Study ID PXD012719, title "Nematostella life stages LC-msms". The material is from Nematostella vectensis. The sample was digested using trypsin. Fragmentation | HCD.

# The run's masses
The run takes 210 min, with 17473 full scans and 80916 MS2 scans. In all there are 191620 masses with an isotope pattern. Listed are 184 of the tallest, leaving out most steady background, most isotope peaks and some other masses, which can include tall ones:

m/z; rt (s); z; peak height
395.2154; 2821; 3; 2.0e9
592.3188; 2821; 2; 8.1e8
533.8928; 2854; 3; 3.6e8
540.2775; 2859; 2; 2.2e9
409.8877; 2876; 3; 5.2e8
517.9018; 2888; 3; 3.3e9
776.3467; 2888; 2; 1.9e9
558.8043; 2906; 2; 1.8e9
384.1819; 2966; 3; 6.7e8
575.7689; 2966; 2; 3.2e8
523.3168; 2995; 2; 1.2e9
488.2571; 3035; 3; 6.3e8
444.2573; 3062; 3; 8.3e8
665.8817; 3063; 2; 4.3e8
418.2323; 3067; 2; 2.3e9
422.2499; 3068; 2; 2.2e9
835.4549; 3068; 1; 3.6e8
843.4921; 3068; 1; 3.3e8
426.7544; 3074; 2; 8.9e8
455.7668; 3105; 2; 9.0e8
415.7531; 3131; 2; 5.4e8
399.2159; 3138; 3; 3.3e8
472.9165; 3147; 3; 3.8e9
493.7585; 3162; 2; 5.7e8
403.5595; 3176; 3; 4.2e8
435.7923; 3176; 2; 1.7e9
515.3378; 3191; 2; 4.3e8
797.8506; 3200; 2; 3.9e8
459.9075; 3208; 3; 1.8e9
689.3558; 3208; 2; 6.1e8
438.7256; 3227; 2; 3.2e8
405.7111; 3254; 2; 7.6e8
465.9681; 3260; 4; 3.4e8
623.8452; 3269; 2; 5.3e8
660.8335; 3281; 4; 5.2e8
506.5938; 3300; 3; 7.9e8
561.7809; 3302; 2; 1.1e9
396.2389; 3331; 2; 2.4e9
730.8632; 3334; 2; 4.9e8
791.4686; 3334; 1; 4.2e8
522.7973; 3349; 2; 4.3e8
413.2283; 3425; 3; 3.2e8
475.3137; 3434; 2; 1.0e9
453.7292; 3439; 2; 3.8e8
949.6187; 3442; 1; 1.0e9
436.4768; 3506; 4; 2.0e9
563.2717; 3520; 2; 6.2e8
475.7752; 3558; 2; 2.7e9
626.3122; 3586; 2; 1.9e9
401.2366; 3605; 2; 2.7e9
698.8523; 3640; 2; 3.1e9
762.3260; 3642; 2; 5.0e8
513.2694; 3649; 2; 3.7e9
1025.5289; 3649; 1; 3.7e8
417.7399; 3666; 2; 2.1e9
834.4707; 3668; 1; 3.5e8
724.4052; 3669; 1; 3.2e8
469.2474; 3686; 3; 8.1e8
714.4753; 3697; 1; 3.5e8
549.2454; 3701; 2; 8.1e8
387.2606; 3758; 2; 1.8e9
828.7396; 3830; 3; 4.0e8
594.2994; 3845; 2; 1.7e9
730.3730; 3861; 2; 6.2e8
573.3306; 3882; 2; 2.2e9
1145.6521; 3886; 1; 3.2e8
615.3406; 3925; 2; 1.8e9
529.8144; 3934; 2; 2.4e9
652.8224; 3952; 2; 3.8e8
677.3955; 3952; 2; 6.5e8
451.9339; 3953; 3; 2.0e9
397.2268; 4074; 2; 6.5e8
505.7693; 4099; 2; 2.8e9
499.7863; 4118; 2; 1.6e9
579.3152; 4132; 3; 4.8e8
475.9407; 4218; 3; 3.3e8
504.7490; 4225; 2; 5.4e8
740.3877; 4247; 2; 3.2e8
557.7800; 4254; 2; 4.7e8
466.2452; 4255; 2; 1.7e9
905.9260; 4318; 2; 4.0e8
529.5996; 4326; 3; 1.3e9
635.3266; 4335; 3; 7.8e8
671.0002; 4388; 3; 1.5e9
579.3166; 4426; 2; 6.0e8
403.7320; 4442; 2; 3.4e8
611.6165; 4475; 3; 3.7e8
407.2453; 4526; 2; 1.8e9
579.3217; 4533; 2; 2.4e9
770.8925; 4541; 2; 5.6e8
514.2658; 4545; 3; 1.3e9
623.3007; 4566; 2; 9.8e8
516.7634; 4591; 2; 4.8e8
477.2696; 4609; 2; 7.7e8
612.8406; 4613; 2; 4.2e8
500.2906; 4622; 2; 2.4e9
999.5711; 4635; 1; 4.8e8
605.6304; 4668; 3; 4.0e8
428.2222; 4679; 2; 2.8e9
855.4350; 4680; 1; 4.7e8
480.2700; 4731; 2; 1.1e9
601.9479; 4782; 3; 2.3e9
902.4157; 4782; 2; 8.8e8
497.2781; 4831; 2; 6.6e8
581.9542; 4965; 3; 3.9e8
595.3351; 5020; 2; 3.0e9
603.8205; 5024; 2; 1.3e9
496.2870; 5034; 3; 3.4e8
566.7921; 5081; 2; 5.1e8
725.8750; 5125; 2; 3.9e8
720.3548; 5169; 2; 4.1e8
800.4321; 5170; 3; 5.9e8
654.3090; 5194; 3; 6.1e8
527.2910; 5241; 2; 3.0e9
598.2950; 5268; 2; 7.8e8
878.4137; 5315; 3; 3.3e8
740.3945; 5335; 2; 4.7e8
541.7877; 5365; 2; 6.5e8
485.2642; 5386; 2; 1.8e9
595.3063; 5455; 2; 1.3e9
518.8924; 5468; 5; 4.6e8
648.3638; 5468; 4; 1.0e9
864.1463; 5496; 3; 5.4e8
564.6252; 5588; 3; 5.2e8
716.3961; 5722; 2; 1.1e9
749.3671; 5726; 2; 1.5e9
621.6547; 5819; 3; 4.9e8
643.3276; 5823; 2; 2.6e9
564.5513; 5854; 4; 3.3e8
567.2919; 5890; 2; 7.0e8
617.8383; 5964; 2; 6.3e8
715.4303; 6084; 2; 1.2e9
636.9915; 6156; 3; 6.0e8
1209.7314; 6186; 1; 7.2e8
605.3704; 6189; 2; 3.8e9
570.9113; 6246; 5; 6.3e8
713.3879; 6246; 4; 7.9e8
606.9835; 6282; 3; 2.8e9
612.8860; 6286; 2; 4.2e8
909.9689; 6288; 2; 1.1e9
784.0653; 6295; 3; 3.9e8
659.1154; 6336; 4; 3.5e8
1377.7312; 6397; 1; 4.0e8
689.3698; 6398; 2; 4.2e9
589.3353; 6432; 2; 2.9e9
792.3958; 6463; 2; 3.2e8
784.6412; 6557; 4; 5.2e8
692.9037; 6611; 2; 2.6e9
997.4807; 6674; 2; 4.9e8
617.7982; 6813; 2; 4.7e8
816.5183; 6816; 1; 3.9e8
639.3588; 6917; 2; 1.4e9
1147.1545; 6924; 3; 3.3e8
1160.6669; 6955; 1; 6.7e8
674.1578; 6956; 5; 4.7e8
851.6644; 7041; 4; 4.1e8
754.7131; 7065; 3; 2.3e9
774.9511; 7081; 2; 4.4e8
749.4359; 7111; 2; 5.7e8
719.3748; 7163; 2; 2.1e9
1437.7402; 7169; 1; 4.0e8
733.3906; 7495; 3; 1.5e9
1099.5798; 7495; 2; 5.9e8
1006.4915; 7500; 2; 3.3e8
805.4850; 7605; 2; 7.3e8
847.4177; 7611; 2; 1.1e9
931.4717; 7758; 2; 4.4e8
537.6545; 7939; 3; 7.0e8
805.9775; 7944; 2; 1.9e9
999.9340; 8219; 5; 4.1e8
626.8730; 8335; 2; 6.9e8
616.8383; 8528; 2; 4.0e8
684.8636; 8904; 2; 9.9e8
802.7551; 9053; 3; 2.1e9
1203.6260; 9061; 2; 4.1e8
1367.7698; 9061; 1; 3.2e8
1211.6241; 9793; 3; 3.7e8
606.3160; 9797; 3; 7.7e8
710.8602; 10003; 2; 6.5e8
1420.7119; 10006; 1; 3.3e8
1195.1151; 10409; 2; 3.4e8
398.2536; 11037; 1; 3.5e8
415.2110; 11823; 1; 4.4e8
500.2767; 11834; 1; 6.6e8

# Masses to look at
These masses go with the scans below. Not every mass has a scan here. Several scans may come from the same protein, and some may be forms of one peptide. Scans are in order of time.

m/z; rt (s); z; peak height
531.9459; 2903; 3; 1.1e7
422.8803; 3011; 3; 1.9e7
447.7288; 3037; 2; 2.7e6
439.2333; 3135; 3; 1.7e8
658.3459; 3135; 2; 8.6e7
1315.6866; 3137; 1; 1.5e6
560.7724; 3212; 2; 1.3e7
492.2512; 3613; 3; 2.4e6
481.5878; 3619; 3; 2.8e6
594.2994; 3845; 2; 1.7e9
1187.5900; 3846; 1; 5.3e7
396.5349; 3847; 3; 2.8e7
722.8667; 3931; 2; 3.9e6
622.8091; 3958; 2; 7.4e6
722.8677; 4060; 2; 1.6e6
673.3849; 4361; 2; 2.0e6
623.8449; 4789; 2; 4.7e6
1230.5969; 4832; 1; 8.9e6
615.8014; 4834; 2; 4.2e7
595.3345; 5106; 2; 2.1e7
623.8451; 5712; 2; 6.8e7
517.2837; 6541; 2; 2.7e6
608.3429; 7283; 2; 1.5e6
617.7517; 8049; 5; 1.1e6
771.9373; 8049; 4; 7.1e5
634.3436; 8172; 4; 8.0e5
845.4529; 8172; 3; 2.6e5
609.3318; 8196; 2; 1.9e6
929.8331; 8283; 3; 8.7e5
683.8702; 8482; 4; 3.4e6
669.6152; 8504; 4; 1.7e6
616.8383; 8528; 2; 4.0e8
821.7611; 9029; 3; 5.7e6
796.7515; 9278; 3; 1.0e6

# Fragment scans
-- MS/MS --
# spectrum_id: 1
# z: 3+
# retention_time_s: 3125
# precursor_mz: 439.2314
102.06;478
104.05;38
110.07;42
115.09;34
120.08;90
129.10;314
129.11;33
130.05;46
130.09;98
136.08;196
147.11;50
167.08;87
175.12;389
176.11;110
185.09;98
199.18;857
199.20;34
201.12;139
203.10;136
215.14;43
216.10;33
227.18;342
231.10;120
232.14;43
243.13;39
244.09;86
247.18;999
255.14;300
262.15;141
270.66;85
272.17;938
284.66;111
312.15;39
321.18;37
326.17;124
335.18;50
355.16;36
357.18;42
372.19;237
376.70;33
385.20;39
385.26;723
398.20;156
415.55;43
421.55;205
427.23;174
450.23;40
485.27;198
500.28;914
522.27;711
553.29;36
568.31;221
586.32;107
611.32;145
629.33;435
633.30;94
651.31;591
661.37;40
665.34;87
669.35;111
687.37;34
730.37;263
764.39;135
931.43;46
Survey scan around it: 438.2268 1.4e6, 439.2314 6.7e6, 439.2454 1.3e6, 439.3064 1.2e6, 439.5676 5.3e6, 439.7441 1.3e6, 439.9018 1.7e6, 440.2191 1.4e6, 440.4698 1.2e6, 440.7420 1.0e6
Peak labels: 175.12 is y1 +R; 272.17 is y2 +P; 385.26 is y3 +I; 500.28 is y4 +D; 629.33 is y5 +E; 730.37 is y6 +T; 372.19 is b3 +KQD; 485.27 is b4 +L; 586.32 is b5 +T; 687.37 is b6 +T; 931.43 is b8 +ED; 255.14 is y2-NH3; 611.32 is y5-H2O; 357.18 is y6-NH3++; 120.08 is b2-H2O++; 355.16 is b3-NH3; 568.31 is b5-H2O; 284.66 is b5-H2O++; 669.35 is b6-H2O; 335.18 is b6-H2O++; 185.09 is internal TT-H2O; 203.10 is internal TT; 215.14 is internal LT; 216.10 is internal QD-CO; 231.10 is internal TE; 244.09 is internal QD; 102.06 is Imm-E
Best match: KQDLTTEDIPR (prob. 99%)
From: Vitellogenin (NEMVEDRAFT_v1g205229, A7S177)

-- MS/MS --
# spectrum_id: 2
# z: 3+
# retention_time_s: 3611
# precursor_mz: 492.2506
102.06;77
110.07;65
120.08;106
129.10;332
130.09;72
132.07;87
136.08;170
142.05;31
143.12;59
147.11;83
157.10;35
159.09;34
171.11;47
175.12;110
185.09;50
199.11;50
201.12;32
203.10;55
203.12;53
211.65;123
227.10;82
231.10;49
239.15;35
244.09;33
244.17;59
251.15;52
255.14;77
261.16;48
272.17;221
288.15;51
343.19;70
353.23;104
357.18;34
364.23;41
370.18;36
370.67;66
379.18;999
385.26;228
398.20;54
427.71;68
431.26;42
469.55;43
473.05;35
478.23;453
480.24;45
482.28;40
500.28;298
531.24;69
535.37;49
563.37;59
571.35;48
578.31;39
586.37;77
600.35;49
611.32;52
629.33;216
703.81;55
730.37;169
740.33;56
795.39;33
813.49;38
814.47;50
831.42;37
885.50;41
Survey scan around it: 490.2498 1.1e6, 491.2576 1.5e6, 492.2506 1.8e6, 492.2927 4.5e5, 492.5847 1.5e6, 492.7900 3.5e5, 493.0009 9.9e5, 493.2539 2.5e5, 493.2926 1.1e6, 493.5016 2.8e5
Against scan 1, this peptide measures about 159.06 Da heavier. Shared peaks include scan 1's y1, y2, y3, y4, y5 and y6. Moved by the same mass: scan 1's b3 to 531.24 (b4 here).
Peak labels: 175.12 is y1 +R; 272.17 is y2 +P; 385.26 is y3 +I; 500.28 is y4 +D; 629.33 is y5 +E; 730.37 is y6 +T; 831.42 is y7 +T; 288.15 is b2 +TK(+58.01); 531.24 is b4 +QD; 255.14 is y2-NH3; 611.32 is y5-H2O; 357.18 is y6-NH3++; 398.20 is b3-H2O; 102.06 is Imm-E
Best match: TK(+58.01)QDLTTEDIPR (prob. 75%); other (prob. 25%)
From: Vitellogenin (NEMVEDRAFT_v1g205229, A7S177), if the peptide is right

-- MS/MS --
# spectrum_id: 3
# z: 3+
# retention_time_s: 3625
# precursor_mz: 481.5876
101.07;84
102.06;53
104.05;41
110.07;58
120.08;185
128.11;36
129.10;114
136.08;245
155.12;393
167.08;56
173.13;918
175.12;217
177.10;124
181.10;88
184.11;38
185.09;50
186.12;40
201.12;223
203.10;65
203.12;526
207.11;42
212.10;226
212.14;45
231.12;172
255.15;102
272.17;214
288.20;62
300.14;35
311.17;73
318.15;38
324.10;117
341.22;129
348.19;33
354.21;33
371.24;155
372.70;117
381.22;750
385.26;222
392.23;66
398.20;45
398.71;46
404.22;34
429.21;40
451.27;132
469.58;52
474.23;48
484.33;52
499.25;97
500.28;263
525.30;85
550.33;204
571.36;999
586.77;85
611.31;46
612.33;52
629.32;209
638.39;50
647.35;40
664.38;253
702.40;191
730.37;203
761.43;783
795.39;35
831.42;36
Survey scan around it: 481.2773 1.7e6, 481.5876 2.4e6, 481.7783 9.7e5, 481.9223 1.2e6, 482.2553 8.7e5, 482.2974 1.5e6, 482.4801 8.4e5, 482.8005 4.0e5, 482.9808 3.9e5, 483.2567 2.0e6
Relative to scan 1, the neutral mass is about 127.07 Da heavier. The peaks in common include that scan's y1, y2, y3, y4, y5 and y6. Shifted by that mass: scan 1's b3 to 499.25 (b4 here), b4 to 612.33 (b5 here).
Peak labels: 175.12 is y1 +R; 272.17 is y2 +P; 385.26 is y3 +I; 500.28 is y4 +D; 629.32 is y5 +E; 730.37 is y6 +T; 831.42 is y7 +T; 499.25 is b4; 612.33 is b5 +L; 255.15 is y2-NH3; 611.31 is y5-H2O; 348.19 is b6-H2O++; 398.71 is b7-H2O++; 101.07 is Imm-Q; 102.06 is Imm-E
Best match: (+26.02)-TKQDLTTEDIPR (prob. 60%); other (prob. 40%)
From: Vitellogenin (NEMVEDRAFT_v1g205229, A7S177), if the peptide is right

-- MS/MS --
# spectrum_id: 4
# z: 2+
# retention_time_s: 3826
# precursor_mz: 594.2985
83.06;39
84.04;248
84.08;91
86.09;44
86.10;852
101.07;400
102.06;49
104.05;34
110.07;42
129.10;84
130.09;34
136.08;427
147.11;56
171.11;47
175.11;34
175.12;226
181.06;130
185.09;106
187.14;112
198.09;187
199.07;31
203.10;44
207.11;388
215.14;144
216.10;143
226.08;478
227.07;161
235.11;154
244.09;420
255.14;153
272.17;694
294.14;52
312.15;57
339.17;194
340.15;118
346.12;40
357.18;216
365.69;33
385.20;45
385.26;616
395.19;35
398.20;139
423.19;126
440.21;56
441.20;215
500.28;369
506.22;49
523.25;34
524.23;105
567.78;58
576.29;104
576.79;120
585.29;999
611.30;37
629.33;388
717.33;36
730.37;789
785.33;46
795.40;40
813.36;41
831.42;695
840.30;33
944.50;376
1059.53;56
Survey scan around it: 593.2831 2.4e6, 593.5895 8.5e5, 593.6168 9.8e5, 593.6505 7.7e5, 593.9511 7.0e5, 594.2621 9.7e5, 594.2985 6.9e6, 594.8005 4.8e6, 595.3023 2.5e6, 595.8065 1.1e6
Relative to scan 1, this peptide measures about 128.09 Da lighter. Shared peaks include scan 1's y1, y2, y3, y4, y5 and y6. Shifted by that mass: that scan's b3 to 244.09 (b2 here), b4 to 357.18 (b3 here).
Peak labels: 175.12 is y1 +R; 272.17 is y2 +P; 385.26 is y3 +I; 500.28 is y4 +D; 629.33 is y5 +E; 730.37 is y6 +T; 365.69 is y6++; 831.42 is y7 +T; 944.50 is y8 +L; 1059.53 is y9 +D; 244.09 is b2 +QD; 357.18 is b3 +L; 255.14 is y2-NH3; 226.08 is b2-H2O; 227.07 is b2-NH3; 339.17 is b3-H2O; 340.15 is b3-NH3; 440.21 is b4-H2O; 441.20 is b4-NH3; 785.33 is b7-H2O; 101.07 is a1; 216.10 is a2; 585.29 is parent-H2O++; 175.11 is internal TT-CO; 185.09 is internal TT-H2O; 187.14 is internal LT-CO; 203.10 is internal TT; 215.14 is internal LT; 346.12 is internal TED; 84.04 is Imm-E-H2O; 86.10 is Imm-L/I; 102.06 is Imm-E
Best match: QDLTTEDIPR (prob. 99%)
From: Vitellogenin (NEMVEDRAFT_v1g205229, A7S177)

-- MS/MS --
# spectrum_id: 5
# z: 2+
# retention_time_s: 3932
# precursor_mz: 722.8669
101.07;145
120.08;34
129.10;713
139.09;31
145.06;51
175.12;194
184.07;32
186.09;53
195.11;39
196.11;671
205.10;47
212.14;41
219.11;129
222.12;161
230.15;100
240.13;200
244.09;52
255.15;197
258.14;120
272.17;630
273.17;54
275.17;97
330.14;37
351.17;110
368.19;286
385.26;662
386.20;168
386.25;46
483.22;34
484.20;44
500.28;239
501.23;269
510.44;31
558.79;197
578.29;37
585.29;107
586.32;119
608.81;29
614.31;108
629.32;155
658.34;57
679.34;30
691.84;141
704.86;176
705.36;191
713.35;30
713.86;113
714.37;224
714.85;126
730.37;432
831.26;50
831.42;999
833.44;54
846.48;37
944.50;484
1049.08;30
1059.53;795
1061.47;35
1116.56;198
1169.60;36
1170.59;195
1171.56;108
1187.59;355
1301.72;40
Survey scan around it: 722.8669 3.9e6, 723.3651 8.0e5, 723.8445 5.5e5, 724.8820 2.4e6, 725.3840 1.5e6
Compared with scan 1, this peptide measures about 129.05 Da heavier. Shared peaks include that scan's y1, y2, y3, y4, y5 and y6. Shifted by that mass: scan 1's b3 to 501.23 (b4 here), b4 to 614.31 (b5 here).
Peak labels: 175.12 is y1 +R; 272.17 is y2 +P; 385.26 is y3 +I; 500.28 is y4 +D; 629.32 is y5 +E; 730.37 is y6 +T; 831.42 is y7 +T; 944.50 is y8 +L; 1059.53 is y9 +D; 1187.59 is y10 +Q; 658.34 is y11++ +K; 258.14 is b2 +(+27.99)-TK; 386.20 is b3 +Q; 501.23 is b4 +D; 614.31 is b5 +L; 255.15 is y2-NH3; 713.35 is y6-NH3; 585.29 is y10-H2O++; 240.13 is b2-H2O; 368.19 is b3-H2O; 483.22 is b4-H2O; 484.20 is b4-NH3; 230.15 is a2; 586.32 is a5; 713.86 is parent-H2O++; 244.09 is internal QD; 101.07 is Imm-Q
Best match: (+27.99)-TKQDLTTEDIPR (prob. 80%); TK(+27.99)QDLTTEDIPR (prob. 5%)
The doubt is over which residue is modified.
From: Vitellogenin (NEMVEDRAFT_v1g205229, A7S177)

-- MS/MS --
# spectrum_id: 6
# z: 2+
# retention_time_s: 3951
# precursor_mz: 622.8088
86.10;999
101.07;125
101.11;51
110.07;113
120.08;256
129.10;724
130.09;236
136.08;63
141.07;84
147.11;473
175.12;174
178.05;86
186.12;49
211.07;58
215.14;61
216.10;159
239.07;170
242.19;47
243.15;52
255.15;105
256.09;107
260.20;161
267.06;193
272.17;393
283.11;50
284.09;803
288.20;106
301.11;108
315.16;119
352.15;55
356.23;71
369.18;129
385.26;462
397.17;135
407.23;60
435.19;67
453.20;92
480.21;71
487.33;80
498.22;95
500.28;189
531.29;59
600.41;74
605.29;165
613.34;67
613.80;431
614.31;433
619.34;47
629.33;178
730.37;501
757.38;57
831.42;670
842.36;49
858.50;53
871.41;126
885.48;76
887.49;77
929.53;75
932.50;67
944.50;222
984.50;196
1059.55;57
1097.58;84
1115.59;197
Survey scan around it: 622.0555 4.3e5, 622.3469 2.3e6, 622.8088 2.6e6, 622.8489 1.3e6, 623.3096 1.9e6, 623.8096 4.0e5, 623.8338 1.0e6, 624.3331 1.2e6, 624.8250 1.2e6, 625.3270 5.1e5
Against scan 4, the neutral mass is about 57.02 Da heavier. Shared peaks include that scan's y1, y2, y3, y4, y5, y6, y7 and y8. Moved by the same mass: scan 4's b2 to 301.11.
Peak labels: 175.12 is y1 +R; 272.17 is y2 +P; 385.26 is y3 +I; 500.28 is y4 +D; 629.33 is y5 +E; 315.16 is y5++; 730.37 is y6 +T; 831.42 is y7 +T; 944.50 is y8 +L; 301.11 is b2 +QD(+57.02); 255.15 is y2-NH3; 283.11 is b2-H2O; 284.09 is b2-NH3; 397.17 is b3-NH3; 498.22 is b4-NH3; 842.36 is b7-H2O; 101.07 is a1; 613.80 is parent-H2O++; 215.14 is internal LT; 86.10 is Imm-L/I; 614.31 is parent-H2O++ isotope
Best match: QD(+57.02)LTTEDIPR (prob. 55%); (+57.02)-QDLTTEDIPR (prob. 15%); other (prob. 30%)
The doubt is over which residue is modified.
From: Vitellogenin (NEMVEDRAFT_v1g205229, A7S177), if the peptide is right

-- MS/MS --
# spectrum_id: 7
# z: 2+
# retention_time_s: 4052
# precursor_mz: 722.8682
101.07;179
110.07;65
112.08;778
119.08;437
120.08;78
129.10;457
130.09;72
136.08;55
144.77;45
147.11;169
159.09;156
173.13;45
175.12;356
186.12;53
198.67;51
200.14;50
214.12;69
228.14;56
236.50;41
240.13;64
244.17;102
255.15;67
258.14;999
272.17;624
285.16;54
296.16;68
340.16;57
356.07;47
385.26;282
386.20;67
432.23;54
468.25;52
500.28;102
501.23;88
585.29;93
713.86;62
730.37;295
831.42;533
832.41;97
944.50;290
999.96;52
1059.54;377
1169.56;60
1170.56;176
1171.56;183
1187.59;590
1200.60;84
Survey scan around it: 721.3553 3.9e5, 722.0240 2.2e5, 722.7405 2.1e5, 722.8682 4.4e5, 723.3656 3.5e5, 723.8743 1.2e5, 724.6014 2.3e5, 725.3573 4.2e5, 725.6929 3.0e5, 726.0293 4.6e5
Against scan 1, the neutral mass is about 129.05 Da heavier. The peaks in common include scan 1's y1, y2, y3, y4 and y6. Shifted by that mass: that scan's b3 to 501.23 (b4 here).
Peak labels: 175.12 is y1 +R; 272.17 is y2 +P; 385.26 is y3 +I; 500.28 is y4 +D; 730.37 is y6 +TE; 831.42 is y7 +T; 944.50 is y8 +L; 1059.54 is y9 +D; 1187.59 is y10 +Q; 258.14 is b2 +TK(+27.99); 386.20 is b3 +Q; 501.23 is b4 +D; 255.15 is y2-NH3; 1169.56 is y10-H2O; 1170.56 is y10-NH3; 585.29 is y10-H2O++; 240.13 is b2-H2O; 713.86 is parent-H2O++; 285.16 is internal K(+27.99)Q; 101.07 is Imm-Q; 1171.56 is y10-NH3 isotope
Best match: TK(+27.99)QDLTTEDIPR (prob. 50%); (+27.99)-TKQDLTTEDIPR (prob. 35%); other (prob. 15%)
The doubt is over which residue is modified.
From: Vitellogenin (NEMVEDRAFT_v1g205229, A7S177)

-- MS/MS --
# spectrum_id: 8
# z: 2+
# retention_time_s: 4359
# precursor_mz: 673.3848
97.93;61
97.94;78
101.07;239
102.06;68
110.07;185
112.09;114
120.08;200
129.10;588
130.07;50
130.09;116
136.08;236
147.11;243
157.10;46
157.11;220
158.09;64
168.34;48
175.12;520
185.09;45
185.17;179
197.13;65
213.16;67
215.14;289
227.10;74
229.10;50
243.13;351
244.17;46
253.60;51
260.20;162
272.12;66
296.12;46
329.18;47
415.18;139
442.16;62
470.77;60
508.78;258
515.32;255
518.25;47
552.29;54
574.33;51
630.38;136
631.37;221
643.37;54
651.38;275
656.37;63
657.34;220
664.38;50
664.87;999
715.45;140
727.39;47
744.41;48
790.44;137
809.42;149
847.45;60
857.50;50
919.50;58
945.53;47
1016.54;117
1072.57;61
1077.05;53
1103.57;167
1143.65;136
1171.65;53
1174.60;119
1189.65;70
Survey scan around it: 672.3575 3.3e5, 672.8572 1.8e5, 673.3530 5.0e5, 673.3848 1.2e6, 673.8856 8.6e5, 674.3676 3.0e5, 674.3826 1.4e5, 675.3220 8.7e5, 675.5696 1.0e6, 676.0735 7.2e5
Peak labels: 175.12 is y1 +R; 715.45 is y6; 945.53 is y8 +TE; 1189.65 is y10 +MI; 744.41 is b6; 857.50 is b7 +I; 1072.57 is b9 +TN; 1171.65 is b10 +V; 157.11 is y1-H2O; 158.09 is y1-NH3; 727.39 is b6-NH3; 470.77 is b8-H2O++; 1143.65 is a10; 664.38 is parent-H2O++; 664.87 is parent-NH3++; 329.18 is internal ITN; 102.06 is Imm-E; 112.09 is Imm-R-NH3
Best match: RMITEIITNVR (prob. 99%)
From: Vitellogenin (NEMVEDRAFT_v1g205229, A7S177)

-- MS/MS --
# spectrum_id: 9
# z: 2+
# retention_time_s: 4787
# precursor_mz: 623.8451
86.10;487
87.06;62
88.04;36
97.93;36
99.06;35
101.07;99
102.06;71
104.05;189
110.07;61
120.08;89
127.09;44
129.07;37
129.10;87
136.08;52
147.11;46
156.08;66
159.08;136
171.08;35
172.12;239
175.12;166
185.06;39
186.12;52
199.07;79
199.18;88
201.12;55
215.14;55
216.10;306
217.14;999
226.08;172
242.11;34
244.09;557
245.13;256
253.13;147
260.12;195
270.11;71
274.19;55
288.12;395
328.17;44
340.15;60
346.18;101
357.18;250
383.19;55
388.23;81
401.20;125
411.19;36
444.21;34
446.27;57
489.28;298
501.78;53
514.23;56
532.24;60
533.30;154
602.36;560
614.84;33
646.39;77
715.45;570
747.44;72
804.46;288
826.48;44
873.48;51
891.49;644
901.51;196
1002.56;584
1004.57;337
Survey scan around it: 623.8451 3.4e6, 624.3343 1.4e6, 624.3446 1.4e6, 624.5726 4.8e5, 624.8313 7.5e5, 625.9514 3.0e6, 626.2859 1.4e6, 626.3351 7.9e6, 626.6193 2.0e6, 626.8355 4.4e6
Peak labels: 175.12 is y1 +R; 274.19 is y2 +V; 388.23 is y3 +N; 489.28 is y4 +T; 602.36 is y5 +I; 715.45 is y6 +I; 901.51 is y7 +E(+57.02); 1002.56 is y8 +T; 501.78 is y8++; 245.13 is b2 +MI; 346.18 is b3 +T; 532.24 is b4 +E(+57.02); 328.17 is b3-H2O; 514.23 is b4-H2O; 217.14 is a2; 614.84 is parent-H2O++; 215.14 is internal IT; 216.10 is internal TN; 260.12 is internal TE(+57.02)-CO; 270.11 is internal TE(+57.02)-H2O; 288.12 is internal TE(+57.02); 383.19 is internal ITE(+57.02)-H2O; 401.20 is internal ITE(+57.02); 86.10 is Imm-L/I; 87.06 is Imm-N; 104.05 is Imm-M
Best match: MITE(+57.02)IITNVR (prob. 90%)
From: Vitellogenin (NEMVEDRAFT_v1g205229, A7S177)

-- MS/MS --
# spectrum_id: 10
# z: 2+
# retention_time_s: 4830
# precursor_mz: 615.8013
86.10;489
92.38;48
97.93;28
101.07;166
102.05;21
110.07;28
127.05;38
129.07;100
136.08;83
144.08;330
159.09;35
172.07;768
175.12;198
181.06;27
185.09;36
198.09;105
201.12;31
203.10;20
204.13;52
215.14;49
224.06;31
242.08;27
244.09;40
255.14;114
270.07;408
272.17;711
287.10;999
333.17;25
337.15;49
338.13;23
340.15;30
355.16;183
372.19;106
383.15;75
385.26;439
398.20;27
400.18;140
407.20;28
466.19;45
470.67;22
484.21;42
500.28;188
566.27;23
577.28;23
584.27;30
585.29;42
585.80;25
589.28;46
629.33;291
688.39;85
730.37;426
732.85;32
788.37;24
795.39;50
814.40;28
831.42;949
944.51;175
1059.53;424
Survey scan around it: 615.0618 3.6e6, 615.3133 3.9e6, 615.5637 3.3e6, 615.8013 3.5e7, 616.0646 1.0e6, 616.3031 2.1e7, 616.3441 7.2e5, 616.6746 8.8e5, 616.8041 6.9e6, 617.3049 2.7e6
Against scan 4, the neutral mass is about 43.01 Da heavier. Shared peaks include that scan's y2, y3, y4, y5, y6, y7, y8 and y9. Shifted by that mass: scan 4's b2 to 287.10, b3 to 400.18.
Peak labels: 175.12 is y1 +R; 272.17 is y2 +P; 385.26 is y3 +I; 500.28 is y4 +D; 629.33 is y5 +E; 730.37 is y6 +T; 831.42 is y7 +T; 944.51 is y8 +L; 1059.53 is y9 +D; 172.07 is b1 +(+43.01)-Q; 287.10 is b2 +D; 400.18 is b3 +L; 255.14 is y2-NH3; 407.20 is y7-H2O++; 270.07 is b2-NH3; 383.15 is b3-NH3; 484.21 is b4-NH3; 584.27 is b5-H2O; 144.08 is a1; 372.19 is a3; 185.09 is internal TT-H2O; 203.10 is internal TT; 215.14 is internal LT; 86.10 is Imm-L/I; 101.07 is Imm-Q; 102.05 is Imm-E
Best match: (+43.01)-QDLTTEDIPR (prob. 85%); other (prob. 15%)
From: Vitellogenin (NEMVEDRAFT_v1g205229, A7S177)

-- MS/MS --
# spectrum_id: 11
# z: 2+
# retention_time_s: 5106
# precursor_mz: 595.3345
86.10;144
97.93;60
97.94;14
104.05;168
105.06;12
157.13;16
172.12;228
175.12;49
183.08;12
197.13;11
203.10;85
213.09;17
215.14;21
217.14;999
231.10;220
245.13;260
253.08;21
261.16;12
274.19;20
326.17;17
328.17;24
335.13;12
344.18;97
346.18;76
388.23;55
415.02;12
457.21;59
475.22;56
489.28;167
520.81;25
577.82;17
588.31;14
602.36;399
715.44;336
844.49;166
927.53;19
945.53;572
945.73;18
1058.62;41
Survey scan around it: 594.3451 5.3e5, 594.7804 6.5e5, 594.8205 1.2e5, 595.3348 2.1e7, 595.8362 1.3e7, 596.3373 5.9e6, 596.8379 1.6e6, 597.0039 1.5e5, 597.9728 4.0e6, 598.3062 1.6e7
Relative to scan 9, the neutral mass is about 57.02 Da lighter. Shared peaks include that scan's b2, b3, y1, y2, y3, y4, y5 and y6. Moved by the same mass: that scan's b4 to 475.22, y7 to 844.49, y8 to 945.53.
Peak labels: 175.12 is y1 +R; 274.19 is y2 +V; 388.23 is y3 +N; 489.28 is y4 +T; 602.36 is y5 +I; 715.44 is y6 +I; 844.49 is y7 +E; 945.53 is y8 +T; 1058.62 is y9 +I; 245.13 is b2 +MI; 346.18 is b3 +T; 475.22 is b4 +E; 588.31 is b5 +I; 927.53 is y8-H2O; 520.81 is y9-H2O++; 328.17 is b3-H2O; 457.21 is b4-H2O; 217.14 is a2; 197.13 is internal IT-H2O; 203.10 is internal TE-CO; 213.09 is internal TE-H2O; 215.14 is internal IT; 231.10 is internal TE; 344.18 is internal ITE; 86.10 is Imm-L/I; 104.05 is Imm-M
Best match: MITEIITNVR (prob. 99%)
From: Vitellogenin (NEMVEDRAFT_v1g205229, A7S177)

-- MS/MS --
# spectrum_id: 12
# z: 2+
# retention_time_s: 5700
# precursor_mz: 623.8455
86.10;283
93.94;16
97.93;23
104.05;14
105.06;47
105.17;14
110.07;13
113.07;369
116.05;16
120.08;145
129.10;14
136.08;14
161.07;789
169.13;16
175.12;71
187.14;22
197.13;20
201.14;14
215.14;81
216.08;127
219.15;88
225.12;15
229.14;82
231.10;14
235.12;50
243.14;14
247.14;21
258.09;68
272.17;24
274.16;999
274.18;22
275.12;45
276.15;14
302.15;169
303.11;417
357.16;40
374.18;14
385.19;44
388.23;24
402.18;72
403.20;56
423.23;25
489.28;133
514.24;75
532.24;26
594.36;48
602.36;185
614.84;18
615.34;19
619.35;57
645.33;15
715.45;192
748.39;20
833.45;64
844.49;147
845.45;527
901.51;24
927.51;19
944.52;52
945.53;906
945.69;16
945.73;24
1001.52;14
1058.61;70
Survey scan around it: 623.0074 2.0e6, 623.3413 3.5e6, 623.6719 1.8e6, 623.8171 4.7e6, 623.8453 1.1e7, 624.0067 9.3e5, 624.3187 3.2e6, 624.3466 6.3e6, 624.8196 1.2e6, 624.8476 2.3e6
The same precursor as scan 9, but 15 min later. A modification may sit on another residue here, which would move the fragments between the two sites. The peaks in common include scan 9's b4, y1, y2, y3, y4, y5 and y6.
Peak labels: 175.12 is y1 +R; 274.18 is y2 +V; 388.23 is y3 +N; 489.28 is y4 +T; 602.36 is y5 +I; 715.45 is y6 +I; 844.49 is y7 +E; 945.53 is y8 +T; 1058.61 is y9 +I; 302.15 is b2 +(+57.02)-MI; 403.20 is b3 +T; 532.24 is b4 +E; 645.33 is b5 +I; 927.51 is y8-H2O; 385.19 is b3-H2O; 514.24 is b4-H2O; 161.07 is a1; 274.16 is a2; 614.84 is parent-H2O++; 615.34 is parent-NH3++; 187.14 is internal IT-CO; 197.13 is internal IT-H2O; 215.14 is internal IT; 225.12 is internal EI-H2O; 231.10 is internal TE; 243.14 is internal EI; 86.10 is Imm-L/I; 104.05 is Imm-M
Best match: (+57.02)-MITEIITNVR (prob. 70%); M(+57.02)ITEIITNVR (prob. 15%)
The doubt is over which residue is modified.
From: Vitellogenin (NEMVEDRAFT_v1g205229, A7S177)

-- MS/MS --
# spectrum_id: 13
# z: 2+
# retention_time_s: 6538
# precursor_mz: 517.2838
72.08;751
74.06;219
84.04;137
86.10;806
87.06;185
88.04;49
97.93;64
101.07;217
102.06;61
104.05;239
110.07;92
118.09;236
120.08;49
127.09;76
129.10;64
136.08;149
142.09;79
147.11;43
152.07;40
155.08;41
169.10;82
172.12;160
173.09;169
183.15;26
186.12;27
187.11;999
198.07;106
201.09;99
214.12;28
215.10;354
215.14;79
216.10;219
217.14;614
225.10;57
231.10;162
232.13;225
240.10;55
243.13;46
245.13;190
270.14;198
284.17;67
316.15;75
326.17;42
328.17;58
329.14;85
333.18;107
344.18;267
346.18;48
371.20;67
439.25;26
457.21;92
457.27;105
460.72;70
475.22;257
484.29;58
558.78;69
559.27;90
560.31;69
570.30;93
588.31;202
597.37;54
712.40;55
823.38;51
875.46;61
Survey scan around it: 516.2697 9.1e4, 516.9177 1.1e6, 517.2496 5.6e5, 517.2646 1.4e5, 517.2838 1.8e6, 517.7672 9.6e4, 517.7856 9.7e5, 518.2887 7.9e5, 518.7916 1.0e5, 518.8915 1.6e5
Compared with scan 11, this peptide measures about 156.10 Da lighter. Shared peaks include scan 11's b2, b3, b4 and b5. Moved by the same mass: scan 11's y2 to 118.09 (y1 here), y3 to 232.13 (y2 here), y4 to 333.18 (y3 here).
Peak labels: 118.09 is y1 +V; 232.13 is y2 +N; 333.18 is y3 +T; 245.13 is b2 +MI; 346.18 is b3 +T; 475.22 is b4 +E; 588.31 is b5 +I; 214.12 is y2-H2O; 215.10 is y2-NH3; 316.15 is y3-NH3; 328.17 is b3-H2O; 457.21 is b4-H2O; 570.30 is b5-H2O; 217.14 is a2; 215.14 is internal IT; 216.10 is internal TN; 231.10 is internal TE; 243.13 is internal EI; 326.17 is internal ITE-H2O; 344.18 is internal ITE; 457.27 is internal ITEI; 72.08 is Imm-V; 74.06 is Imm-T; 84.04 is Imm-E-H2O; 86.10 is Imm-L/I; 87.06 is Imm-N; 102.06 is Imm-E; 104.05 is Imm-M
Best match: MITEIITNV (prob. 99%)
From: Vitellogenin (NEMVEDRAFT_v1g205229, A7S177)

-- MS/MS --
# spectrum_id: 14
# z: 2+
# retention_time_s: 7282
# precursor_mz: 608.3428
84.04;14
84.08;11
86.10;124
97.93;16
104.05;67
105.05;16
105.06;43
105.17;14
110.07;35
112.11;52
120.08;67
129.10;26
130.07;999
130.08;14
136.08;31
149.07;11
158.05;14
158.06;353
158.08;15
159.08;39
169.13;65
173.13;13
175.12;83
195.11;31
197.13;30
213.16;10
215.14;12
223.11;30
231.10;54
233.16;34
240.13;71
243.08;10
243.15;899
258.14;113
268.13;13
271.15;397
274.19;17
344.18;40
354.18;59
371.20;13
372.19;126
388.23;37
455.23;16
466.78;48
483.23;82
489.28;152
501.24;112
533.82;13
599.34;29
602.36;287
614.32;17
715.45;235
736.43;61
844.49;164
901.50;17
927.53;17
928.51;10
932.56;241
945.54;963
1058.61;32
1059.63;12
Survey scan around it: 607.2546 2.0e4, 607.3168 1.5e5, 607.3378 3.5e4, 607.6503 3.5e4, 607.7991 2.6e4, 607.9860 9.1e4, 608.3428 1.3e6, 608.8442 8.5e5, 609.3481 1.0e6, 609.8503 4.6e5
Relative to scan 11, this peptide measures about 26.02 Da heavier. The peaks in common include scan 11's y2, y3, y4, y5, y6, y7, y8 and y9. Moved by the same mass: scan 11's b2 to 271.15, b3 to 372.19, b4 to 501.24, b5 to 614.32.
Peak labels: 175.12 is y1 +R; 274.19 is y2 +V; 388.23 is y3 +N; 489.28 is y4 +T; 602.36 is y5 +I; 715.45 is y6 +I; 844.49 is y7 +E; 945.54 is y8 +T; 1058.61 is y9 +I; 158.06 is b1 +(+26.02)-M; 271.15 is b2 +I; 372.19 is b3 +T; 501.24 is b4 +E; 614.32 is b5 +I; 371.20 is y3-NH3; 927.53 is y8-H2O; 928.51 is y8-NH3; 354.18 is b3-H2O; 483.23 is b4-H2O; 130.07 is a1; 243.15 is a2; 599.34 is parent-H2O++; 197.13 is internal IT-H2O; 215.14 is internal IT; 231.10 is internal TE; 344.18 is internal ITE; 84.04 is Imm-E-H2O; 86.10 is Imm-L/I; 104.05 is Imm-M
Best match: (+26.02)-MITEIITNVR (prob. 85%); other (prob. 15%)
From: Vitellogenin (NEMVEDRAFT_v1g205229, A7S177)

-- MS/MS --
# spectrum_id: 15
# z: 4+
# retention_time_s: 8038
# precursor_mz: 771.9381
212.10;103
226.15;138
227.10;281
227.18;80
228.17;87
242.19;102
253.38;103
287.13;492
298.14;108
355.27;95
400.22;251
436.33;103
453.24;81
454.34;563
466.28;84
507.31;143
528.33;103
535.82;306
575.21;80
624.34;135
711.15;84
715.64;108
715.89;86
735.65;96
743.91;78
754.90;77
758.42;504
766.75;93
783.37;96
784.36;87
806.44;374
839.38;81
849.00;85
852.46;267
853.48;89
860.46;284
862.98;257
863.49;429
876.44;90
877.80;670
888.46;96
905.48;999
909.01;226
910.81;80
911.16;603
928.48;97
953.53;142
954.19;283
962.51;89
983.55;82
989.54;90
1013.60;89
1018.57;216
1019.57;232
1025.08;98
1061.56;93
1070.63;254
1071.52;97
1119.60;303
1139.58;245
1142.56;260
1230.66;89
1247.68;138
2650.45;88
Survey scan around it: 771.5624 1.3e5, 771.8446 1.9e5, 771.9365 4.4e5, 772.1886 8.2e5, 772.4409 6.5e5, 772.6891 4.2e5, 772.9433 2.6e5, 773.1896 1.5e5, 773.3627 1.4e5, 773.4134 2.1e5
Peak labels: 528.33 is y4; 758.42 is y6 +TE; 905.48 is y7 +F; 453.24 is y7++; 1018.57 is y8 +I; 1119.60 is y9 +T; 1247.68 is y10 +Q; 624.34 is y10++; 852.46 is y14++; 909.01 is y15++ +L; 1139.58 is y19++; 877.80 is y22+++ +PKQ; 910.81 is y23+++ +V; 953.53 is y24+++ +K; 227.18 is b2 +LL; 355.27 is b3 +K; 454.34 is b4 +V; 806.44 is b14++; 862.98 is b15++ +L; 983.55 is b17++ +IQ; 226.15 is y2-H2O; 888.46 is y7-NH3; 1230.66 is y10-NH3; 436.33 is b4-H2O; 1025.08 is b18-H2O++; 228.17 is internal KV; 242.19 is internal LK; 863.49 is b15++ isotope; 1019.57 is y8 isotope
Best match: LLKVPKQGPC(+57.02)FLTELIQTIFTEQRPK (prob. 99%)
From: Vitellogenin (NEMVEDRAFT_v1g205229, A7S177)

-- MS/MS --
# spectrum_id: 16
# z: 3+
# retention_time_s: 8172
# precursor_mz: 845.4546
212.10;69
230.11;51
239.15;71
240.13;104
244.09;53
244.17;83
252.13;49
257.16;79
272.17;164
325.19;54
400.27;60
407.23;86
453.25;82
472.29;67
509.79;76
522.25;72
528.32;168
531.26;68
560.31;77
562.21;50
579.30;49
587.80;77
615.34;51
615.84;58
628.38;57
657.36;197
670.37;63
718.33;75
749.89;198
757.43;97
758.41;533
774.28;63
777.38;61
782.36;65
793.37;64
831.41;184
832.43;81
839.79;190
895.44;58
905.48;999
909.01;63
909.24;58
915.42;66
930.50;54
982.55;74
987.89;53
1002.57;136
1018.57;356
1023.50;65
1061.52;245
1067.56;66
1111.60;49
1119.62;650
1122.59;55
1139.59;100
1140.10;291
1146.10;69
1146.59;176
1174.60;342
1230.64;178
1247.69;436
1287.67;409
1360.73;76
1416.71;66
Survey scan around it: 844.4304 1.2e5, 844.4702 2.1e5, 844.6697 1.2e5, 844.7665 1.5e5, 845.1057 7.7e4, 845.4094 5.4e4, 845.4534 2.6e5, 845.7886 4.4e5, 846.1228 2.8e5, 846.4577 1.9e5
Relative to scan 15, this peptide measures about 550.38 Da lighter. Recurring here: that scan's y6, y7, y7++, y8, y9, y10, y15++ and y19++. Moved by the same mass, divided by the ion's charge: scan 15's b14++ to 531.26 (b9++ here), b15++ to 587.80 (b10++ here).
Peak labels: 244.17 is y2 +PK; 400.27 is y3 +R; 528.32 is y4 +Q; 657.36 is y5 +E; 758.41 is y6 +T; 905.48 is y7 +F; 453.25 is y7++; 1018.57 is y8 +I; 509.79 is y8++; 1119.62 is y9 +T; 560.31 is y9++; 1247.69 is y10 +Q; 1360.73 is y11 +I; 909.01 is y15++; 982.55 is y16++ +F; 1139.59 is y19++ +GPC(+57.02); 257.16 is b2 +KQ; 718.33 is b6; 831.41 is b7 +L; 1061.52 is b9 +TE; 531.26 is b9++; 1174.60 is b10 +L; 587.80 is b10++; 1287.67 is b11 +I; 1146.10 is b19++; 1230.64 is y10-NH3; 615.34 is y10-H2O++; 615.84 is y10-NH3++; 239.15 is b2-H2O; 240.13 is b2-NH3; 915.42 is b8-NH3; 522.25 is b9-H2O++; 749.89 is b13-H2O++; 930.50 is b16-H2O++; 1146.59 is a10; 839.79 is parent-NH3+++; 212.10 is internal QT-H2O; 230.11 is internal QT
Best match: KQGPC(+57.02)FLTELIQTIFTEQRPK (prob. 99%)
From: Vitellogenin (NEMVEDRAFT_v1g205229, A7S177)

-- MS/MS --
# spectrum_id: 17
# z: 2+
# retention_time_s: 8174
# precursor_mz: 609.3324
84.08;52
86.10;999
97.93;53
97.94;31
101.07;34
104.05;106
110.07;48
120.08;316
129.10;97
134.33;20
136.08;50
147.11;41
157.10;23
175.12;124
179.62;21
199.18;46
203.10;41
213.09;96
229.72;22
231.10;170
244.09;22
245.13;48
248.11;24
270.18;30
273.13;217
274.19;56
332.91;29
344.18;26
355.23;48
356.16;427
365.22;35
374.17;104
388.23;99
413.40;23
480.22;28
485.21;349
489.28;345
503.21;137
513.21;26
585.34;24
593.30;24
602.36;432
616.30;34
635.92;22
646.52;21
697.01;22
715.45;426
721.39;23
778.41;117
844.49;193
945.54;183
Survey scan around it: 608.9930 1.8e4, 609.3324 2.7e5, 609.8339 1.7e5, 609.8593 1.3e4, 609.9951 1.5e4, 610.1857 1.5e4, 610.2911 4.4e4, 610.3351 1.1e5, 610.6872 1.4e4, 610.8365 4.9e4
Compared with scan 11, the neutral mass is about 28.00 Da heavier. The peaks in common include scan 11's y1, y2, y3, y4, y5, y6, y7 and y8. Moved by the same mass: that scan's b2 to 273.13, b3 to 374.17, b4 to 503.21, b5 to 616.30.
Peak labels: 175.12 is y1 +R; 274.19 is y2 +V; 388.23 is y3 +N; 489.28 is y4 +T; 602.36 is y5 +I; 715.45 is y6 +I; 844.49 is y7 +E; 945.54 is y8 +T; 273.13 is b2 +(+27.99)-MI; 374.17 is b3 +T; 503.21 is b4 +E; 616.30 is b5 +I; 585.34 is y5-NH3; 356.16 is b3-H2O; 485.21 is b4-H2O; 245.13 is a2; 203.10 is internal TE-CO; 213.09 is internal TE-H2O; 231.10 is internal TE; 344.18 is internal ITE; 86.10 is Imm-L/I; 104.05 is Imm-M
Best match: (+27.99)-MITEIITNVR (prob. 90%)
From: Vitellogenin (NEMVEDRAFT_v1g205229, A7S177)

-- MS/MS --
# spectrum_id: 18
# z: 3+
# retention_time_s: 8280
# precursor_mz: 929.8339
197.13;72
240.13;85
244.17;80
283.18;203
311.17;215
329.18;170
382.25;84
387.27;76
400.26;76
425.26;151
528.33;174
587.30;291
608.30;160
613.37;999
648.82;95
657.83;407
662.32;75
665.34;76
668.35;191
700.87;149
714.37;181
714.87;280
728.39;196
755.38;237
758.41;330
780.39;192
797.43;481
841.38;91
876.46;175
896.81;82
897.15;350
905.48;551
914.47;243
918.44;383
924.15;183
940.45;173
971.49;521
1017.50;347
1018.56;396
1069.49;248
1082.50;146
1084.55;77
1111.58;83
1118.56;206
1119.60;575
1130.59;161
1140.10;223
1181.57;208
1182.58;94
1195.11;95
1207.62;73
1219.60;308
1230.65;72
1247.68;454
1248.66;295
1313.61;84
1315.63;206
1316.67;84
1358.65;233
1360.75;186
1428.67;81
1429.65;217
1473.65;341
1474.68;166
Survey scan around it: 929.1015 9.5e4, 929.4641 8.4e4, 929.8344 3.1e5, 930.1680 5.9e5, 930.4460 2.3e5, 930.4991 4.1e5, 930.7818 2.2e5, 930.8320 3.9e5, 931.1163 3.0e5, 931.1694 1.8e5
Against scan 16, this peptide measures about 253.14 Da heavier. Shared peaks include that scan's y3, y4, y6, y7, y8, y9, y10 and y11. Moved by the same mass, divided by the ion's charge: that scan's b7 to 1084.55 (b9 here), b9++ to 657.83 (b11++ here), b10++ to 714.37 (b12++ here).
Peak labels: 244.17 is y2 +PK; 400.26 is y3 +R; 528.33 is y4 +Q; 329.18 is y5++ +E; 758.41 is y6 +T; 905.48 is y7 +F; 1018.56 is y8 +I; 1119.60 is y9 +T; 1247.68 is y10 +Q; 1360.75 is y11 +I; 896.81 is y22+++; 197.13 is b2 +VP; 382.25 is b3 +K(+57.02); 971.49 is b8; 1084.55 is b9 +L; 657.83 is b11++ +TE; 714.37 is b12++ +L; 1130.59 is b19++; 1230.65 is y10-NH3; 1195.11 is y20-NH3++; 648.82 is b11-H2O++; 876.46 is b15-H2O++; 924.15 is parent-NH3+++; 714.87 is b12++ isotope
Best match: VPK(+57.02)QGPC(+57.02)FLTELIQTIFTEQRPK (prob. 75%); (+57.02)-VPKQGPC(+57.02)FLTELIQTIFTEQRPK (prob. 10%); other (prob. 15%)
The doubt is over which residue is modified.
From: Vitellogenin (NEMVEDRAFT_v1g205229, A7S177)

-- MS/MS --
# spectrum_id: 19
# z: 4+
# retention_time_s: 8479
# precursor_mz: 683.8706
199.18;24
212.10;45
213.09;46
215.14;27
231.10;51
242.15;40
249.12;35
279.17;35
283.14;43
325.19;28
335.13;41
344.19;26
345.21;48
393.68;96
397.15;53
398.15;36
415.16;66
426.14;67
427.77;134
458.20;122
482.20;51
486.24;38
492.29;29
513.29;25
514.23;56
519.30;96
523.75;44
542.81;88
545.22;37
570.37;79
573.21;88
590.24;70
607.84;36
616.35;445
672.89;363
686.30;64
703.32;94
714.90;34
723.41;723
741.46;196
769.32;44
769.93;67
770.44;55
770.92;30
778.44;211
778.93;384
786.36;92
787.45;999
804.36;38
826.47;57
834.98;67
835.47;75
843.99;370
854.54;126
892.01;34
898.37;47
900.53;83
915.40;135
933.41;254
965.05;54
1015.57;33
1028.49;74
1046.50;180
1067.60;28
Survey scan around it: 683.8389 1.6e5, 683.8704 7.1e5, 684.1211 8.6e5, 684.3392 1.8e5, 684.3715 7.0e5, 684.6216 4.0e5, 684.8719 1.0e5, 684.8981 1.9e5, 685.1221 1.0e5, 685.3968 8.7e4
Peak labels: 570.37 is y4; 427.77 is y6++ +QR; 492.29 is y7++ +E; 542.81 is y8++ +T; 616.35 is y9++ +F; 672.89 is y10++ +I; 723.41 is y11++ +T; 787.45 is y12++ +Q; 843.99 is y13++ +I; 900.53 is y14++ +L; 965.05 is y15++ +E; 1015.57 is y16++ +T; 283.14 is b3 +QGP; 590.24 is b5 +C(+57.02)F; 703.32 is b6 +L; 933.41 is b8 +TE; 1046.50 is b9 +L; 1067.60 is y8-NH3; 607.84 is y9-NH3++; 714.90 is y11-NH3++; 778.44 is y12-H2O++; 778.93 is y12-NH3++; 834.98 is y13-H2O++; 835.47 is y13-NH3++; 892.01 is y14-NH3++; 426.14 is b4-NH3; 573.21 is b5-NH3; 686.30 is b6-NH3; 786.36 is b7-H2O; 915.40 is b8-H2O; 1028.49 is b9-H2O; 213.09 is internal TE-H2O; 215.14 is internal LT; 231.10 is internal TE; 242.15 is internal IQ; 249.12 is internal FT
Best match: QGPC(+57.02)FLTELIQTIFTEQRPK(+57.02)IR (prob. 70%); other (prob. 30%)
From: Vitellogenin (NEMVEDRAFT_v1g205229, A7S177), if the peptide is right

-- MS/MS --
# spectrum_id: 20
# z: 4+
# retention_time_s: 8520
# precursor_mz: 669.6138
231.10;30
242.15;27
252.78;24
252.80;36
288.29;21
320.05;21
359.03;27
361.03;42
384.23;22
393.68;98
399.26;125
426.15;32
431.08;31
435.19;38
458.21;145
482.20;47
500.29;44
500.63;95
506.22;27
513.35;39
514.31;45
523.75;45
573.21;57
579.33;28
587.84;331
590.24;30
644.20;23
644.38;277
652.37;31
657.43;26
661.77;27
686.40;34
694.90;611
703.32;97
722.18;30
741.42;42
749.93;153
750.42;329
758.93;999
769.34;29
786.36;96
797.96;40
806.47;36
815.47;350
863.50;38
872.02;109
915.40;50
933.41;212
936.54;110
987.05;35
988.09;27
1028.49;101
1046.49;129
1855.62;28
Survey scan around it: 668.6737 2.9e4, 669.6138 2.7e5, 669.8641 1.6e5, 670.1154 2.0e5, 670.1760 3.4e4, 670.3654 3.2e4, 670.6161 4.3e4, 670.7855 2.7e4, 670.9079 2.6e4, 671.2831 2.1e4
Peak labels: 513.35 is y4; 399.26 is y6++ +QR; 514.31 is y8++ +TE; 587.84 is y9++ +F; 644.38 is y10++ +I; 694.90 is y11++ +T; 758.93 is y12++ +Q; 815.47 is y13++ +I; 872.02 is y14++ +L; 936.54 is y15++ +E; 590.24 is b5; 703.32 is b6 +L; 933.41 is b8 +TE; 1046.49 is b9 +L; 579.33 is y9-NH3++; 749.93 is y12-H2O++; 750.42 is y12-NH3++; 806.47 is y13-H2O++; 863.50 is y14-NH3++; 426.15 is b4-NH3; 573.21 is b5-NH3; 786.36 is b7-H2O; 915.40 is b8-H2O; 1028.49 is b9-H2O; 231.10 is internal TE; 242.15 is internal IQ; 506.22 is internal FTEQ
Best match: QGPC(+57.02)FLTELIQTIFTEQRPKIR (prob. 99%)
From: Vitellogenin (NEMVEDRAFT_v1g205229, A7S177)

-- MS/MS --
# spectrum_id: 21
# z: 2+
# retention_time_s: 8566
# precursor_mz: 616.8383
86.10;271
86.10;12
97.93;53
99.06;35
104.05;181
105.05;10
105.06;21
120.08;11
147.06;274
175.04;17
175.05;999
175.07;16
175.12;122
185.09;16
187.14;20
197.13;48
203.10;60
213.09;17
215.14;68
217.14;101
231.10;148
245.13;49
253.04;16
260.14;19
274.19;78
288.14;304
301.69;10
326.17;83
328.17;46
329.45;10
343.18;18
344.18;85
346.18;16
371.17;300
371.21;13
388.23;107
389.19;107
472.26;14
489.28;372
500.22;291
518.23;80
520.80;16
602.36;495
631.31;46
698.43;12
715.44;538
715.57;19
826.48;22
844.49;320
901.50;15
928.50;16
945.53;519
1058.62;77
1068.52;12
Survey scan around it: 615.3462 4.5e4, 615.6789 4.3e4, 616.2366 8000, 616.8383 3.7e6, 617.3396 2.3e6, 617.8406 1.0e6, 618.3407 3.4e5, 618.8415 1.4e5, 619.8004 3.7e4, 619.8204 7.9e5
Relative to scan 9, the neutral mass is about 14.01 Da lighter. Recurring here: scan 9's y1, y2, y3, y4, y5 and y6. Moved by the same mass: that scan's b4 to 518.23.
Peak labels: 175.12 is y1 +R; 274.19 is y2 +V; 388.23 is y3 +N; 489.28 is y4 +T; 602.36 is y5 +I; 301.69 is y5++; 715.44 is y6 +I; 844.49 is y7 +E; 945.53 is y8 +T; 1058.62 is y9 +I; 175.05 is b1 +(+43.01)-M; 288.14 is b2 +I; 389.19 is b3 +T; 518.23 is b4 +E; 631.31 is b5 +I; 826.48 is y7-H2O; 928.50 is y8-NH3; 520.80 is y9-H2O++; 371.17 is b3-H2O; 500.22 is b4-H2O; 147.06 is a1; 260.14 is a2; 187.14 is internal IT-CO; 197.13 is internal IT-H2O; 203.10 is internal TE-CO; 213.09 is internal TE-H2O; 215.14 is internal IT; 231.10 is internal TE; 326.17 is internal ITE-H2O; 344.18 is internal ITE; 86.10 is Imm-L/I; 104.05 is Imm-M
Best match: (+43.01)-MITEIITNVR (prob. 90%)
From: Vitellogenin (NEMVEDRAFT_v1g205229, A7S177)

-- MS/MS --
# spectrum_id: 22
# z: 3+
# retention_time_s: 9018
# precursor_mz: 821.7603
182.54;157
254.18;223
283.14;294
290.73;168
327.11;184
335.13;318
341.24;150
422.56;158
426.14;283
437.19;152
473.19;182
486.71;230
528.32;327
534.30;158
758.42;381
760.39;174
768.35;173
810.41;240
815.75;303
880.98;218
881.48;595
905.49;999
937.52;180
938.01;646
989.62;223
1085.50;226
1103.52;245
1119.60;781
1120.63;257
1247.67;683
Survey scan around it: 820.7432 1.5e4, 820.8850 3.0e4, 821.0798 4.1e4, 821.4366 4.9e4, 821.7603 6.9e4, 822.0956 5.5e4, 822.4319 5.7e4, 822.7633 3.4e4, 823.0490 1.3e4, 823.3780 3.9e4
Peak labels: 528.32 is y4; 758.42 is y6 +TE; 905.49 is y7 +F; 1119.60 is y9 +TI; 1247.67 is y10 +Q; 880.98 is y14++; 937.52 is y15++ +L; 283.14 is b3 +QGP; 1103.52 is b9; 426.14 is b4-NH3; 1085.50 is b9-H2O; 815.75 is parent-H2O+++
Best match: QGPC(+57.02)FLTE(+57.02)LIQTIFTEQRPK (prob. 40%); other (prob. 60%)
From: Vitellogenin (NEMVEDRAFT_v1g205229, A7S177), if the peptide is right

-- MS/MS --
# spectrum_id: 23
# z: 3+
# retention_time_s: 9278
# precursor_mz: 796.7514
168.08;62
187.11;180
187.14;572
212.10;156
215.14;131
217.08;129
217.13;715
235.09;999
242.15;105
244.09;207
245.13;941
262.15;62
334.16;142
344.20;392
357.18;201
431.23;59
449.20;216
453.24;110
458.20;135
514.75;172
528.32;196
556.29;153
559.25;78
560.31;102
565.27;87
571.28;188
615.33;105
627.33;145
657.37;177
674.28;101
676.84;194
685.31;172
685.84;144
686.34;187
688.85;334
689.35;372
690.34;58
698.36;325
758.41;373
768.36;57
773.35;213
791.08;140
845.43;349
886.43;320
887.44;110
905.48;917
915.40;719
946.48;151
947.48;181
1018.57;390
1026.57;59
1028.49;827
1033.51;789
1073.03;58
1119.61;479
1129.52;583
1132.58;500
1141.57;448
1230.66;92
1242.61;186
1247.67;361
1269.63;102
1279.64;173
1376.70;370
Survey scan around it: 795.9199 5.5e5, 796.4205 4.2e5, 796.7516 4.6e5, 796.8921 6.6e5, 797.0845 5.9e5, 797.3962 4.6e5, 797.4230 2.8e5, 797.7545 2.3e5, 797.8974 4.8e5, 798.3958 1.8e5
Compared with scan 16, the neutral mass is about 146.11 Da lighter. The peaks in common include that scan's y5, y6, y7, y7++, y8, y9, y9++ and y10. Shifted by that mass, divided by the ion's charge: scan 16's b9 to 915.40 (b8 here), b10 to 1028.49 (b9 here), b11 to 1141.57 (b10 here), b19++ to 1073.03 (b18++ here).
Peak labels: 528.32 is y4; 657.37 is y5 +E; 758.41 is y6 +T; 905.48 is y7 +F; 453.24 is y7++; 1018.57 is y8 +I; 1119.61 is y9 +T; 560.31 is y9++; 1247.67 is y10 +Q; 915.40 is b8; 1028.49 is b9 +L; 1141.57 is b10 +I; 1269.63 is b11 +Q; 1073.03 is b18++; 615.33 is y10-H2O++; 168.08 is b2-H2O; 685.31 is b6-H2O; 768.36 is b7-H2O; 791.08 is parent-NH3+++; 344.20 is internal FLT(-18.01)
Best match: QGPC(+57.02)FLT(-18.01)ELIQTIFTEQRPK (prob. 70%); QGPC(+57.02)FLTE(-18.01)LIQTIFTEQRPK (prob. 15%); other (prob. 15%)
The doubt is over which residue is modified.
From: Vitellogenin (NEMVEDRAFT_v1g205229, A7S177)

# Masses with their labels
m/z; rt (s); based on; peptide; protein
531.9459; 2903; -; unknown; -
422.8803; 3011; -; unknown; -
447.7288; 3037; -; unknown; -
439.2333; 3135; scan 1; KQDLTTEDIPR; Vitellogenin (A7S177)
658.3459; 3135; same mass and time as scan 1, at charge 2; KQDLTTEDIPR; Vitellogenin (A7S177)
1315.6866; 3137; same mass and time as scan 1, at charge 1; KQDLTTEDIPR; Vitellogenin (A7S177)
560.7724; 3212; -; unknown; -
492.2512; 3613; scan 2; TK(+58.01)QDLTTEDIPR (uncertain); Vitellogenin (A7S177), if the peptide is right
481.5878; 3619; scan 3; (+26.02)-TKQDLTTEDIPR (uncertain); Vitellogenin (A7S177), if the peptide is right
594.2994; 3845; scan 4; QDLTTEDIPR; Vitellogenin (A7S177)
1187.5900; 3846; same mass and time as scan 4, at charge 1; QDLTTEDIPR; Vitellogenin (A7S177)
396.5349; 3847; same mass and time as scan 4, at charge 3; QDLTTEDIPR; Vitellogenin (A7S177)
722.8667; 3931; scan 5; (+27.99)-TKQDLTTEDIPR (site uncertain); Vitellogenin (A7S177)
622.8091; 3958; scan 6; QD(+57.02)LTTEDIPR (uncertain); Vitellogenin (A7S177), if the peptide is right
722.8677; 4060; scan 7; TK(+27.99)QDLTTEDIPR (site uncertain); Vitellogenin (A7S177)
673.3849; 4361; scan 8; RMITEIITNVR; Vitellogenin (A7S177)
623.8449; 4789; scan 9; MITE(+57.02)IITNVR; Vitellogenin (A7S177)
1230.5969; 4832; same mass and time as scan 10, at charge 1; (+43.01)-QDLTTEDIPR; Vitellogenin (A7S177)
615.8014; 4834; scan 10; (+43.01)-QDLTTEDIPR; Vitellogenin (A7S177)
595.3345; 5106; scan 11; MITEIITNVR; Vitellogenin (A7S177)
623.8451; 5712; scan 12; (+57.02)-MITEIITNVR (site uncertain); Vitellogenin (A7S177)
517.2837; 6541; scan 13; MITEIITNV; Vitellogenin (A7S177)
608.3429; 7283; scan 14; (+26.02)-MITEIITNVR; Vitellogenin (A7S177)
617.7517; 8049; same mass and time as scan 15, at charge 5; LLKVPKQGPC(+57.02)FLTELIQTIFTEQRPK; Vitellogenin (A7S177)
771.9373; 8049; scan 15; LLKVPKQGPC(+57.02)FLTELIQTIFTEQRPK; Vitellogenin (A7S177)
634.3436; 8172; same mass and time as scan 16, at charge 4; KQGPC(+57.02)FLTELIQTIFTEQRPK; Vitellogenin (A7S177)
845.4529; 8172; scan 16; KQGPC(+57.02)FLTELIQTIFTEQRPK; Vitellogenin (A7S177)
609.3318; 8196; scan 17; (+27.99)-MITEIITNVR; Vitellogenin (A7S177)
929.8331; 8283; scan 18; VPK(+57.02)QGPC(+57.02)FLTELIQTIFTEQRPK (site uncertain); Vitellogenin (A7S177)
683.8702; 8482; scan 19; QGPC(+57.02)FLTELIQTIFTEQRPK(+57.02)IR (uncertain); Vitellogenin (A7S177), if the peptide is right
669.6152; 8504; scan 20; QGPC(+57.02)FLTELIQTIFTEQRPKIR; Vitellogenin (A7S177)
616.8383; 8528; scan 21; (+43.01)-MITEIITNVR; Vitellogenin (A7S177)
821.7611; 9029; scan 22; QGPC(+57.02)FLTE(+57.02)LIQTIFTEQRPK (only a guess); Vitellogenin (A7S177), if the peptide is right
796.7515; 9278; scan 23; QGPC(+57.02)FLT(-18.01)ELIQTIFTEQRPK (site uncertain); Vitellogenin (A7S177)

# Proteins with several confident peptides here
- Scans 1, 4, 5, 7, 8, 9, 10, 11, 12, 13, 14, 15, 16, 17, 18, 20, 21 and 23: 11 peptides of Vitellogenin (NEMVEDRAFT_v1g205229, A7S177). These scans cover residues 392-441 of its 1488 residues. Scans 2, 3, 6, 19 and 22 may belong here too.